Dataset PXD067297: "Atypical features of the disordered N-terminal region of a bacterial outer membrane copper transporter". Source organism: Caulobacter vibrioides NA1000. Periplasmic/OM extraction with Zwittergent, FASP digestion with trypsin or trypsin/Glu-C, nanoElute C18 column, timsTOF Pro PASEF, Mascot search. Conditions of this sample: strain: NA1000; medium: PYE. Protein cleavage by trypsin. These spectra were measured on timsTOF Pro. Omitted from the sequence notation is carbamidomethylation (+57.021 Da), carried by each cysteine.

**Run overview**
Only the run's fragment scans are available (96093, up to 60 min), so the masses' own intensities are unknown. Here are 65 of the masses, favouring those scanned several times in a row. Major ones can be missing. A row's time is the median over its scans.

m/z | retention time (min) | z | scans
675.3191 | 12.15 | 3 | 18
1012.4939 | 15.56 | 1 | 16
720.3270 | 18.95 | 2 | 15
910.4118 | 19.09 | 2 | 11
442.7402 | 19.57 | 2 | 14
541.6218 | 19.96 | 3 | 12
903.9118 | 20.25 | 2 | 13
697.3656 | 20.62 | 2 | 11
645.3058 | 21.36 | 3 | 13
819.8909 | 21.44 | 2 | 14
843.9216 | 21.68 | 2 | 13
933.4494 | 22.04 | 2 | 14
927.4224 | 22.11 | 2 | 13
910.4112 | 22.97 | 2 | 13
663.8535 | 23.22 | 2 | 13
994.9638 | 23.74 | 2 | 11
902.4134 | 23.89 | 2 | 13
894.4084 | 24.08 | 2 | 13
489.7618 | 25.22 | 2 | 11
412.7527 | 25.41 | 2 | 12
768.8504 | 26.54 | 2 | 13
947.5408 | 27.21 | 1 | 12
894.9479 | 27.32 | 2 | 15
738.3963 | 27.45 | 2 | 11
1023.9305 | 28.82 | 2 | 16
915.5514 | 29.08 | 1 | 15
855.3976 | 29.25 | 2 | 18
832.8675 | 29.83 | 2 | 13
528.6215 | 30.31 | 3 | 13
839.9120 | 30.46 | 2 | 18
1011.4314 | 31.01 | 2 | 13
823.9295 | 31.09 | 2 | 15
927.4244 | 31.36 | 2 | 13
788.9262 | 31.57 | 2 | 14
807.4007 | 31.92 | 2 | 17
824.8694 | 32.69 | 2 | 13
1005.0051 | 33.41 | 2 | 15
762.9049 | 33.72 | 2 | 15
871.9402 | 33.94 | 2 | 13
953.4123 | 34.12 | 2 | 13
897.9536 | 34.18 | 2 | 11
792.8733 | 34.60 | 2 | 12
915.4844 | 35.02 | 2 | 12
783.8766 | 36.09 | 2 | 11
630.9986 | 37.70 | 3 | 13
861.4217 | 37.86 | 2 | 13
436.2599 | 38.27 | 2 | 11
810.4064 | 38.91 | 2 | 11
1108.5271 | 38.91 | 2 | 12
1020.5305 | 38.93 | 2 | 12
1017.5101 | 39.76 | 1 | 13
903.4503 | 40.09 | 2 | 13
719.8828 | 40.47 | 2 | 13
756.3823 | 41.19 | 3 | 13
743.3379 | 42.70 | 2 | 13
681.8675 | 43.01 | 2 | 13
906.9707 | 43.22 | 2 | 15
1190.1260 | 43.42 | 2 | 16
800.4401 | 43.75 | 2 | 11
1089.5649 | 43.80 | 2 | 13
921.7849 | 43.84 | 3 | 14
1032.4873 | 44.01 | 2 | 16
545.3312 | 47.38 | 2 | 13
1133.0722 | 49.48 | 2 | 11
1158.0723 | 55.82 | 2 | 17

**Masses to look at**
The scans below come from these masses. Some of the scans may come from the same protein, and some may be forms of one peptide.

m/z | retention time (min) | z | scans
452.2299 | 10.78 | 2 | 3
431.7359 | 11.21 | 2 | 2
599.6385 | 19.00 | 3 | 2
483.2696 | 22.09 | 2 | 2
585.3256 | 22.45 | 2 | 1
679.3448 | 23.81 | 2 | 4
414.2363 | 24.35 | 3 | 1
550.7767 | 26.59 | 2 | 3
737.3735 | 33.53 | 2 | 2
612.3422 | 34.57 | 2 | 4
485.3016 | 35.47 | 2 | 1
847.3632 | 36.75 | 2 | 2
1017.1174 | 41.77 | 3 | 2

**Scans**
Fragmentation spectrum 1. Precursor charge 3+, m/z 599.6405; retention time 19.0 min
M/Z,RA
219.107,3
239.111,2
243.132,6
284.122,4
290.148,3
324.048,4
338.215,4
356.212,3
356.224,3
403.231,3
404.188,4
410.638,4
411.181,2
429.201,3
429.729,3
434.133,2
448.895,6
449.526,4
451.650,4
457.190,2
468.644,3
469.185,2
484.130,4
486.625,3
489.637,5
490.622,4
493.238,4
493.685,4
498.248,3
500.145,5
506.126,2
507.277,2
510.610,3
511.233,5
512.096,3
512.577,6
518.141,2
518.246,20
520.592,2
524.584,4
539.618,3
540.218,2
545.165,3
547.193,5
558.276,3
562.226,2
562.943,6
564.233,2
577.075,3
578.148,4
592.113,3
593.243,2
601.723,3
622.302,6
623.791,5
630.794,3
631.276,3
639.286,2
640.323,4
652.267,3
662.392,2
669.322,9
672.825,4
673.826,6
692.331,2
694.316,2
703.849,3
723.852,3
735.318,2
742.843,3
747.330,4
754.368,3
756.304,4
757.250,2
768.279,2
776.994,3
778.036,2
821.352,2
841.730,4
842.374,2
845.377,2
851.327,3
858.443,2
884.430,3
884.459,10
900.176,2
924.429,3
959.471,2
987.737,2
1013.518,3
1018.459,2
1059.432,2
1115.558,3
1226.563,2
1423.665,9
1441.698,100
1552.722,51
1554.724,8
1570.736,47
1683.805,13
Putative IDs:
* LIEPTETESKHELDR (0.99)
Source protein: Probable glycine dehydrogenase (decarboxylating) subunit 2 (gcvPB, Q9A354)
Peak annotations: y12 at 1441.698, y13-18 at 1552.722, y13 at 1570.736, y14 at 1683.805, y7 at 884.459, y12-18 at 1423.665, y5 at 669.322, y10^2 at 622.302, y11^2 at 672.825, y8-18^2 at 498.248, y2 at 290.148, y3 at 403.231, b3 at 356.212, y8 at 1013.518, int(PTET) at 429.201, y10-17 at 1226.563

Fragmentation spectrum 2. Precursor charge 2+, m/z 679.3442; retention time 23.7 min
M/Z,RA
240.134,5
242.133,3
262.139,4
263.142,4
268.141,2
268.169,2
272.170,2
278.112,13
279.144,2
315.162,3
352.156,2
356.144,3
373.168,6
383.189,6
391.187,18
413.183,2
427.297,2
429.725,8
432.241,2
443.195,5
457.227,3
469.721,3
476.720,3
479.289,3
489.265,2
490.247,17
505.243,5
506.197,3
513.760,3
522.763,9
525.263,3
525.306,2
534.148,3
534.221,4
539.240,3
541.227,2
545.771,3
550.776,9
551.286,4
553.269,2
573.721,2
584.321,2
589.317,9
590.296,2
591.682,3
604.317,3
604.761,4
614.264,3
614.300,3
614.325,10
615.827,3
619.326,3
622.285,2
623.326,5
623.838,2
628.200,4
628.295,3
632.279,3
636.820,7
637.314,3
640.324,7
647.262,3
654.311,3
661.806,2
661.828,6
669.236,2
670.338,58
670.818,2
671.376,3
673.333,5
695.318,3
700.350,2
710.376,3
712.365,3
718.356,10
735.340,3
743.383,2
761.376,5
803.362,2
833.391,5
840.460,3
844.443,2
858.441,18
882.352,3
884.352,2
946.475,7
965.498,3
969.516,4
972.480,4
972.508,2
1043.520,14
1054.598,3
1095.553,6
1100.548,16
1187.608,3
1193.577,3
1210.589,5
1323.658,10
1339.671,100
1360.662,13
Putative IDs:
* EKGPIDEVVEDK (0.99)
Source protein: HesB protein family (CCNA_01934, A0A0H3C942)
Peak annotations: parent-18^2 at 670.338, y3 at 391.187, y4 at 490.247, y10 at 1100.548, y9 at 1043.520, y6 at 718.356, y5 at 589.317, y10^2 at 550.776, y8 at 946.475, b6 at 640.324, y3-18 at 373.168, int(GPID) at 383.189, y7 at 833.391, b2-18 at 240.134, y2 at 262.139, y9-17^2 at 513.760, int(IDEV) at 457.227, b3 at 315.162, b11-18 at 1193.577, b5 at 525.306, y6-18 at 700.350

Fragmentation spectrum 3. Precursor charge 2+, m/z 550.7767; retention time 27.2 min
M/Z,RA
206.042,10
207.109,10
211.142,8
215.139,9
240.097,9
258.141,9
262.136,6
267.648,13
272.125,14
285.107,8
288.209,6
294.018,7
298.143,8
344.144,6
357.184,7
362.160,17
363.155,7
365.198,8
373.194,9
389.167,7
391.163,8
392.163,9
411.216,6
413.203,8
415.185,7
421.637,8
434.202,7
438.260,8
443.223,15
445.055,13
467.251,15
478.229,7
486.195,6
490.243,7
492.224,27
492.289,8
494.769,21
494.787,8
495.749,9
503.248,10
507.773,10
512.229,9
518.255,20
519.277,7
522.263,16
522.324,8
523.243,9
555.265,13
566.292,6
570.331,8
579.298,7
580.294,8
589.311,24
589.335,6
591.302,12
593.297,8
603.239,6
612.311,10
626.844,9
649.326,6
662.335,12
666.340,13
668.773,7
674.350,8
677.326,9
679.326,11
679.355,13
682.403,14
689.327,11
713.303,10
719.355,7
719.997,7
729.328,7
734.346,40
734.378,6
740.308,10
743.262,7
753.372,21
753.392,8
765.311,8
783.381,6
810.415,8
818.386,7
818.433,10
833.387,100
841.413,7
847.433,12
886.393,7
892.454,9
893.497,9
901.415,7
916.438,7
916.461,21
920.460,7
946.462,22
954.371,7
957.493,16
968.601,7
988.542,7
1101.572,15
Against scan 2, this peptide measures about 257.13 Da lighter. The peaks in common include that scan's y2, y4, y5, y7 and y8.
Putative IDs:
* GPIDEVVEDK (0.99)
Source protein: HesB protein family (CCNA_01934, A0A0H3C942)
Peak annotations: y7 at 833.387, y5 at 589.311, y8 at 946.462, y9^2 at 522.263, b5 at 512.229, b6-18 at 593.297, y4 at 490.243, y2 at 262.136

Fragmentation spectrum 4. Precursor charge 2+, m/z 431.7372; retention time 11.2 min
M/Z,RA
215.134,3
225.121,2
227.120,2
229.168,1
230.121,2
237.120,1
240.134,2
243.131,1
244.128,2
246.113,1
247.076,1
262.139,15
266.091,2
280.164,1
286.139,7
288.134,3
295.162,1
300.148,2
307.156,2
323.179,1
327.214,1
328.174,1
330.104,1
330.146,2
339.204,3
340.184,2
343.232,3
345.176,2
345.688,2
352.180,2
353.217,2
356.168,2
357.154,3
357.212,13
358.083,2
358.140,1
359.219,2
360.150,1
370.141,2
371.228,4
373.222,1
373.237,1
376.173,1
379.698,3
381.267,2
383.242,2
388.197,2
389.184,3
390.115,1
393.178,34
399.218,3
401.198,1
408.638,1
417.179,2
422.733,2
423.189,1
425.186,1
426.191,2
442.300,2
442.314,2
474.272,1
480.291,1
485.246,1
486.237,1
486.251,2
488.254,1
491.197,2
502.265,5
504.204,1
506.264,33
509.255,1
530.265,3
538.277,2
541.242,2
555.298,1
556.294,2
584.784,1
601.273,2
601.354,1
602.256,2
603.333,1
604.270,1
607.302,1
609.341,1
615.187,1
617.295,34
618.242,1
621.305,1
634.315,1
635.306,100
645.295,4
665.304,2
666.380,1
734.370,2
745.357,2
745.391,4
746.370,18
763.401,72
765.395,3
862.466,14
Putative IDs:
* VKEIMDK (0.99)
Source protein: HesB protein family (CCNA_01934, A0A0H3C942)
Peak annotations: y5 at 635.306, y6 at 763.401, y3 at 393.178, y5-18 at 617.295, y4 at 506.264, y6-17 at 746.370, y2 at 262.139, parent at 862.466, b3 at 357.212, int(KEIM) at 502.265, y6-18 at 745.391, int(KEI) at 371.228, b3-18 at 339.204, y2-18 at 244.128, int(KEI-18) at 353.217, b3-17 at 340.184, parent-18^2 at 422.733, int(EI) at 243.131, int(MD) at 247.076, y4-18 at 488.254

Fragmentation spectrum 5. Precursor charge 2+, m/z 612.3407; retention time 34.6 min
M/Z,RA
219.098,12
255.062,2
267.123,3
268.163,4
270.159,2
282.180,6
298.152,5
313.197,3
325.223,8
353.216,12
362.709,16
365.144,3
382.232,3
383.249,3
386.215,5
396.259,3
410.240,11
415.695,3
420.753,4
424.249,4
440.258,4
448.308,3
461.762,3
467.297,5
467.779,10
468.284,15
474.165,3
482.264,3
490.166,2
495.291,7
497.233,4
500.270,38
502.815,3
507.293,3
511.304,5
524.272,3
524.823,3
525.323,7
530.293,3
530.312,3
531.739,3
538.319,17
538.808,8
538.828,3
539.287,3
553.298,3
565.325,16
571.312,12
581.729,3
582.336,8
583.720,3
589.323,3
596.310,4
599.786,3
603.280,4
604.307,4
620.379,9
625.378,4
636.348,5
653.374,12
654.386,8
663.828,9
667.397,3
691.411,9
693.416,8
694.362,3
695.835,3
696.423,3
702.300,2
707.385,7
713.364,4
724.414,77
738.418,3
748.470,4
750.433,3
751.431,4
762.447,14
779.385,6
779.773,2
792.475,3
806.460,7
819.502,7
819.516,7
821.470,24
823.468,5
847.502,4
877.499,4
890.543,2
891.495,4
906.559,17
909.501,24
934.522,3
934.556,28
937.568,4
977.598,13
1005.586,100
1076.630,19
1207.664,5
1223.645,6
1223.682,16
Putative IDs:
* WKPVAAAPLAAE (0.99)
Source protein: Probable glycine dehydrogenase (decarboxylating) subunit 2 (gcvPB, Q9A354)
Peak annotations: b10 at 1005.586, b7 at 724.414, y5 at 500.270, b9 at 934.556, b8 at 821.470, y10 at 909.501, b11 at 1076.630, a9 at 906.559, b7^2 at 362.709, parent at 1223.682, a10 at 977.598, y6 at 571.312, int(AAPL) at 353.216, y2 at 219.098, b6 at 653.374, int(PVAAA) at 410.240, b9^2 at 467.779, b5 at 582.336, b11^2 at 538.808, int(KPV) at 325.223, b7-17 at 707.385, int(APL) at 282.180, b6-17 at 636.348, b4 at 511.304, b2-17 at 298.152, y10-18 at 891.495, a6 at 625.378, y6-18 at 553.298, int(KPVA) at 396.259, int(PVAAAP) at 507.293, y5-18 at 482.264, a7 at 696.423, b11-17^2 at 530.312

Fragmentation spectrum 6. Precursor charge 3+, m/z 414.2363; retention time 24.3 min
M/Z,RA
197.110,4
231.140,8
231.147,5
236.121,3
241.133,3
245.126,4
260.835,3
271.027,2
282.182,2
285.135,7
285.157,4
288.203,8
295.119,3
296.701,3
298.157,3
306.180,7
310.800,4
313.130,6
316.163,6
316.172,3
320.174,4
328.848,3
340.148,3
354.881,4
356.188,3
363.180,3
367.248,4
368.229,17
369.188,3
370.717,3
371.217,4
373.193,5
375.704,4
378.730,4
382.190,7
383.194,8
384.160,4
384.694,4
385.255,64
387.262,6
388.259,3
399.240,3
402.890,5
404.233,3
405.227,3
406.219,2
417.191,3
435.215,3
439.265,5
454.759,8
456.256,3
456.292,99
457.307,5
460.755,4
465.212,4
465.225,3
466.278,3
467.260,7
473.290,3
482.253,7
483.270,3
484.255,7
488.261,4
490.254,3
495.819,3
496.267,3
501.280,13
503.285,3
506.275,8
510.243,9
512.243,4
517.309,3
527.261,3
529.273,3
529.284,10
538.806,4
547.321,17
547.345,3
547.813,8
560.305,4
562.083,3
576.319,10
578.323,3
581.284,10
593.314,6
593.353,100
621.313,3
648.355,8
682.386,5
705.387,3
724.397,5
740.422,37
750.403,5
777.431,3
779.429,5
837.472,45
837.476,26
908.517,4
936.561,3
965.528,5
Putative IDs:
* FKGAPFHAPLR (0.99)
Source protein: Probable glycine dehydrogenase (decarboxylating) subunit 2 (gcvPB, Q9A354)
Peak annotations: y5 at 593.353, y4 at 456.292, y3 at 385.255, y7 at 837.472, y6 at 740.422, y3-17 at 368.229, y10^2 at 547.321, b5 at 501.280, y5-17 at 576.319, y8^2 at 454.759, b6 at 648.355, y2 at 288.203, int(FH) at 285.135, int(PFH) at 382.190, b5-17 at 484.255, b3-17 at 316.163, y4-17 at 439.265, y9 at 965.528, y10-17^2 at 538.806, y3-18 at 367.248, b7-17^2 at 384.694, y8 at 908.517, y6^2 at 370.717, y9^2 at 483.270, a5 at 473.290, b4 at 404.233, int(APL) at 282.182

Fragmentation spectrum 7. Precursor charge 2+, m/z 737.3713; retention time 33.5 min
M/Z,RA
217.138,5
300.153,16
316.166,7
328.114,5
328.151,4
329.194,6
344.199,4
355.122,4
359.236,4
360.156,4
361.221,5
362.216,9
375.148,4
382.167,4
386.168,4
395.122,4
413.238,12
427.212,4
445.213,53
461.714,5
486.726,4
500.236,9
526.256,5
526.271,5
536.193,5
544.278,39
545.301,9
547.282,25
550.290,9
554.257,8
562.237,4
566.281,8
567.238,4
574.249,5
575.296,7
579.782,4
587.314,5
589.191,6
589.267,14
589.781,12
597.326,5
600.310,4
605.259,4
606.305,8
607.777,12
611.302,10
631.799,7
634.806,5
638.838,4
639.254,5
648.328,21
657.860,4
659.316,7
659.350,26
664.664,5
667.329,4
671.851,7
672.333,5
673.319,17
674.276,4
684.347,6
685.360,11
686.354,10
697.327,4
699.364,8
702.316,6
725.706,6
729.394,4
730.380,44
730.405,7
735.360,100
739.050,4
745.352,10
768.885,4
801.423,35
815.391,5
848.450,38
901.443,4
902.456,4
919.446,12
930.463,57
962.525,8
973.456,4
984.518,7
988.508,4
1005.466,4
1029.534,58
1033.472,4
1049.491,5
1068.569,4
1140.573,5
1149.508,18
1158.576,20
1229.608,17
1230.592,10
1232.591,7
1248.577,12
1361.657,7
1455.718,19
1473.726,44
Putative IDs:
* MLAEVEAANADLAR (0.99)
Source protein: Uncharacterized protein (CCNA_03497, A0A0H3CF35)
Peak annotations: y10 at 1029.534, y9 at 930.463, b4 at 445.213, parent at 1473.726, y7 at 730.380, b5 at 544.278, y8 at 801.423, y6 at 659.350, y11 at 1158.576, b6 at 673.319, y12 at 1229.608, int(AEV) at 300.153, int(LAEV) at 413.238, y5 at 545.301, y12-18^2 at 606.305, y13^2 at 671.851, b3 at 316.166, b5-18 at 526.271, y11-18 at 1140.573, a2 at 217.138, b8 at 815.391, y3 at 359.236, int(EAAN) at 386.168, y11^2 at 579.782
Another precursor seems to contribute: VKVGEDAYGEEALISTGEVSR [z=3] - y3 at 361.221, y5 at 547.282, y6 at 648.328, b7 at 699.364, y7 at 735.360, y8 at 848.450, b9 at 919.446, b12 at 1248.577, b13 at 1361.657

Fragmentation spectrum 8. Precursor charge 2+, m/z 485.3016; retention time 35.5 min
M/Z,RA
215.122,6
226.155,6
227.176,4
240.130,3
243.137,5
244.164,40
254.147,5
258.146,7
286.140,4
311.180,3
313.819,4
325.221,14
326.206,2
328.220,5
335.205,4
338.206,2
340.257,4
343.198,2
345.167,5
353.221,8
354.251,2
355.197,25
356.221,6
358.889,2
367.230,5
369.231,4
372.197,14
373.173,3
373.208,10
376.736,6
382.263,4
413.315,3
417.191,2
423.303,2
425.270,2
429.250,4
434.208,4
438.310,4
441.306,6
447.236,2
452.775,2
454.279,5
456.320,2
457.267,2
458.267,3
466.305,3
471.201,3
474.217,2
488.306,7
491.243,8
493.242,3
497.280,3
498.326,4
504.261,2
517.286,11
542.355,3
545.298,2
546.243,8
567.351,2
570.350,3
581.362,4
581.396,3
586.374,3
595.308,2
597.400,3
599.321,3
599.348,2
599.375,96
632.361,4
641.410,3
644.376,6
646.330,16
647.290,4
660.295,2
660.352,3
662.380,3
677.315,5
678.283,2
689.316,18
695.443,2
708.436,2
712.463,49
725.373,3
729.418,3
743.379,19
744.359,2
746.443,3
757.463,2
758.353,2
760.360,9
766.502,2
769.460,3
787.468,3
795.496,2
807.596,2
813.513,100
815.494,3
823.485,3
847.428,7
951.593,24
Putative IDs:
* GVTILIEPK (0.99)
Source protein: HesB protein family (CCNA_01934, A0A0H3C942)
Peak annotations: y7 at 813.513, y5 at 599.375, y6 at 712.463, y2 at 244.164, y3-18 at 355.197, y3 at 373.208, b4-18 at 353.221, b3 at 258.146, y2-18 at 226.155, int(TILI) at 441.306, int(LIE) at 356.221, int(IE) at 243.137, y5-18 at 581.362, int(IL) at 227.176, b3-18 at 240.130, b5-18 at 466.305, b8 at 823.485, b6 at 597.400, y7-18 at 795.496, int(LIE-18) at 338.206, b7-18 at 708.436, y6-17 at 695.443

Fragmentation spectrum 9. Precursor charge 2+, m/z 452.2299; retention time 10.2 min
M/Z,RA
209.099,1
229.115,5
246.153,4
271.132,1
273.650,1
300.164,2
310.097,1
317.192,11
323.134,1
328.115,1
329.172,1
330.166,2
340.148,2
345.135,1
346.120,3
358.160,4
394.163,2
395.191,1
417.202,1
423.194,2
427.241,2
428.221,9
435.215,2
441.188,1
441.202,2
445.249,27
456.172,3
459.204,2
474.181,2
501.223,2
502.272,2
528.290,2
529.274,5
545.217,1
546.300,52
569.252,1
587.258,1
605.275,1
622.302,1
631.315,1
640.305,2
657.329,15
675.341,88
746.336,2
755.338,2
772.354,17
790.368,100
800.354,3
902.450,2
Putative IDs:
* LDETQAAR (0.99)
Source protein: Probable glycine dehydrogenase (decarboxylating) subunit 2 (gcvPB, Q9A354)
Peak annotations: y7 at 790.368, y6 at 675.341, y5 at 546.300, y4 at 445.249, y7-18 at 772.354, y6-18 at 657.329, y3 at 317.192, y4-17 at 428.221, y5-17 at 529.274, b2 at 229.115, b3 at 358.160, y2 at 246.153, int(DET) at 346.120, y5-18 at 528.290, b6-18 at 640.305, b4-18 at 441.202, int(DETQ) at 474.181, y4-18 at 427.241, y3-17 at 300.164, a3 at 330.166, b3-18 at 340.148, b4 at 459.204, b5-18 at 569.252, b5 at 587.258, y6-18^2 at 329.172, y5^2 at 273.650

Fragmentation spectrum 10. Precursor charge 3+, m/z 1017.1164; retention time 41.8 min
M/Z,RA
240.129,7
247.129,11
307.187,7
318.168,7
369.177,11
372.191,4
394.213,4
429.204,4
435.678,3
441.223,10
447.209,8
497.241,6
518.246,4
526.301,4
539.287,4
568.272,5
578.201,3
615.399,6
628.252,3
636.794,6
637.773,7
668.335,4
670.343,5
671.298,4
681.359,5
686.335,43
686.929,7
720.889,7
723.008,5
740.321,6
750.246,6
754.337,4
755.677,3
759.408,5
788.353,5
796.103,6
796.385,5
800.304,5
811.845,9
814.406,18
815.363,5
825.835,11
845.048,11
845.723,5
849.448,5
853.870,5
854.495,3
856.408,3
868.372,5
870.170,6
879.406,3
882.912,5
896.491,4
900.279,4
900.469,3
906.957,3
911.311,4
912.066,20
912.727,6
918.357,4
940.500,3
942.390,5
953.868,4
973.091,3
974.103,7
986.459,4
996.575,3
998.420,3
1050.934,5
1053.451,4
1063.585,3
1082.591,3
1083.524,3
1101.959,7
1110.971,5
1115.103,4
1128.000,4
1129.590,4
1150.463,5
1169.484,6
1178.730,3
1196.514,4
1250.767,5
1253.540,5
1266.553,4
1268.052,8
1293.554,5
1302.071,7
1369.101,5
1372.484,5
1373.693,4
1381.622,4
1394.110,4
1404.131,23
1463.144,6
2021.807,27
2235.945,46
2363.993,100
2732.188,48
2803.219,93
Putative IDs:
* FVFHNPNETDACGCGESVTIQPAAEALD (0.90)
Source protein: HesB protein family (CCNA_01934, A0A0H3C942)
Peak annotations: b21 at 2363.993, b26 at 2803.219, b25 at 2732.188, b20 at 2235.945, y7 at 686.335, b18 at 2021.807, y8 at 814.406, int(PAAE) at 369.177, y2 at 247.129, y4 at 447.209, y3 at 318.168, b24^2 at 1302.071, b11^2 at 636.794, b24-17^2 at 1293.554, y8-18 at 796.385, b16^2 at 918.357, y4-18 at 429.204, b23^2 at 1266.553, y5 at 518.246, y7-18 at 668.335, b3 at 394.213, b7 at 856.408

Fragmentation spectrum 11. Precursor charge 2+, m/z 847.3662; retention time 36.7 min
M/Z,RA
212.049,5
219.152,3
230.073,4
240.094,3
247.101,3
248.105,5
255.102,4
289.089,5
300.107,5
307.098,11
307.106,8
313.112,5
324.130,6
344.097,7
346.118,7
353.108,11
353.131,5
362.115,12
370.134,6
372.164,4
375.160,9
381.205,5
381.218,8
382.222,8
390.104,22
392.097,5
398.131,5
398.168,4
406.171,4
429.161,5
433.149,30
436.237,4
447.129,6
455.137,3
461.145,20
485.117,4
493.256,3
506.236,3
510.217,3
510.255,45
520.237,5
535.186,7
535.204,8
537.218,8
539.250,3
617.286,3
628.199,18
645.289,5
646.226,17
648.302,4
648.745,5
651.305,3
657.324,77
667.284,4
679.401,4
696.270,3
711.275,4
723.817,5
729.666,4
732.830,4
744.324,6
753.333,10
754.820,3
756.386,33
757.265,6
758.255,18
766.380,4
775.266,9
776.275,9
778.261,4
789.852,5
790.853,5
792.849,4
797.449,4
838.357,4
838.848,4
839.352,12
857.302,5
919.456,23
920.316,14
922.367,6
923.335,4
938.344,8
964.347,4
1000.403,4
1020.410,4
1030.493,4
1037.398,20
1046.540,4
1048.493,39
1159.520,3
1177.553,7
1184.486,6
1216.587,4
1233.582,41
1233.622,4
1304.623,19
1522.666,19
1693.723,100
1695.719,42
Putative IDs:
* N(deam)GGCAGQEYVFEYAK (0.99)
Source protein: HesB protein family (CCNA_01934, A0A0H3C942)
Peak annotations: parent at 1693.723, y5 at 657.324, y4 at 510.255, y10 at 1233.582, y8 at 1048.493, y6 at 756.386, a5 at 433.149, y7 at 919.456, b4 at 390.104, b10 at 1037.398, b5 at 461.145, y11 at 1304.623, b8-17 at 758.255, b7 at 646.226, b9-18 at 920.316, a4 at 362.115, b8 at 775.266, b9 at 938.344, y3 at 381.218, int(GGCA) at 346.118, b11 at 1184.486, b8-18 at 757.265, y12-18^2 at 723.817, y14^2 at 789.852, int(QEYV) at 520.237, y8-18 at 1030.493, y12^2 at 732.830, b3 at 230.073, parent-18^2 at 838.357, parent-17^2 at 838.848, int(EYVF) at 539.250, y10^2 at 617.286, y9-17 at 1159.520

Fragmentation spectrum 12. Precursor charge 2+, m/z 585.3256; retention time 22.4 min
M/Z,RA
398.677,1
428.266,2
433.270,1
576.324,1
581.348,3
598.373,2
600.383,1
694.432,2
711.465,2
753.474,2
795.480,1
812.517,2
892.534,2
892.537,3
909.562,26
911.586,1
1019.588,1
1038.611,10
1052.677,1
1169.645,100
Putative IDs:
* MEPTIAVRPR (0.99)
Source protein: HesB protein family (CCNA_01934, A0A0H3C942)
Peak annotations: parent at 1169.645, y8 at 909.562, y9 at 1038.611, y5-17 at 581.348, y8-17 at 892.537, y5 at 598.373, y3 at 428.266, y6-17 at 694.432, y6 at 711.465, y7 at 812.517, y7-17 at 795.480, parent-18^2 at 576.324

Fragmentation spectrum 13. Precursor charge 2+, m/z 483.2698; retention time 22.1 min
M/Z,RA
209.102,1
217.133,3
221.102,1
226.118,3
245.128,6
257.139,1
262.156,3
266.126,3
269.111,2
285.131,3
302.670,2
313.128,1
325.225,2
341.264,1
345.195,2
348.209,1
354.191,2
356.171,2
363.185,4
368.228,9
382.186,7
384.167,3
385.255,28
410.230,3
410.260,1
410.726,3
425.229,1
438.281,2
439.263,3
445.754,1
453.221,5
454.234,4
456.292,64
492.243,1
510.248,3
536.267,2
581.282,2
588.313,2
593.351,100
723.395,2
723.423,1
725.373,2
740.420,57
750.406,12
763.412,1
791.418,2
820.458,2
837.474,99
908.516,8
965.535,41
Relative to scan 6, this peptide measures about 275.16 Da lighter. Recurring here: scan 6's y3, y4, y5, y6, y7 and y8. Moved by the same mass: scan 6's b5 to 226.118 (b3 here).
Putative IDs:
* GAPFHAPLR (0.99)
Source protein: Probable glycine dehydrogenase (decarboxylating) subunit 2 (gcvPB, Q9A354)
Peak annotations: y5 at 593.351, y7 at 837.474, y4 at 456.292, y6 at 740.420, parent at 965.535, y3 at 385.255, y3-17 at 368.228, y8 at 908.516, int(PFH) at 382.186, int(PF) at 245.128, int(APFH) at 453.221, y7-17^2 at 410.726, b5 at 510.248, y4-17 at 439.263, int(PF-28) at 217.133, b3 at 226.118, b8 at 791.418, b6 at 581.282, y4-18 at 438.281, int(FHA) at 356.171, y6-17 at 723.395, int(HA) at 209.102

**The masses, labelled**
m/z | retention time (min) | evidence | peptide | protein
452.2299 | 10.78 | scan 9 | LDETQAAR | gcvPB
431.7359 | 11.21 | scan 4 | VKEIMDK | HesB protein family (A0A0H3C942)
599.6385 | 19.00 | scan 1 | LIEPTETESKHELDR | gcvPB
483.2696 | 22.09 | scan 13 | GAPFHAPLR | gcvPB
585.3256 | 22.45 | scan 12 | MEPTIAVRPR | HesB protein family (A0A0H3C942)
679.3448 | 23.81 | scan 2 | EKGPIDEVVEDK | HesB protein family (A0A0H3C942)
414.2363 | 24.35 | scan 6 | FKGAPFHAPLR | gcvPB
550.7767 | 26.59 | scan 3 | GPIDEVVEDK | HesB protein family (A0A0H3C942)
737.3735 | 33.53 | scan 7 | MLAEVEAANADLAR | Uncharacterized protein (A0A0H3CF35)
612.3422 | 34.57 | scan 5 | WKPVAAAPLAAE | gcvPB
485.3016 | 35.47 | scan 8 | GVTILIEPK | HesB protein family (A0A0H3C942)
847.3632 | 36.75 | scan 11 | N(deam)GGCAGQEYVFEYAK | HesB protein family (A0A0H3C942)
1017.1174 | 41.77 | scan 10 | FVFHNPNETDACGCGESVTIQPAAEALD | HesB protein family (A0A0H3C942)

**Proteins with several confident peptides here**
- Scans 1, 5, 6, 9 and 13: 5 peptides of Probable glycine dehydrogenase (decarboxylating) subunit 2 (gcvPB, Q9A354). These scans cover residues 454-468, 488-498, 500-507 and 513-524 of its 524 residues.
- Scans 2, 3, 4, 8, 10, 11 and 12: 7 peptides of HesB protein family (CCNA_01934, A0A0H3C942). These scans cover residues 4-13, 30-36, 50-85 and 106-133 of its 133 residues.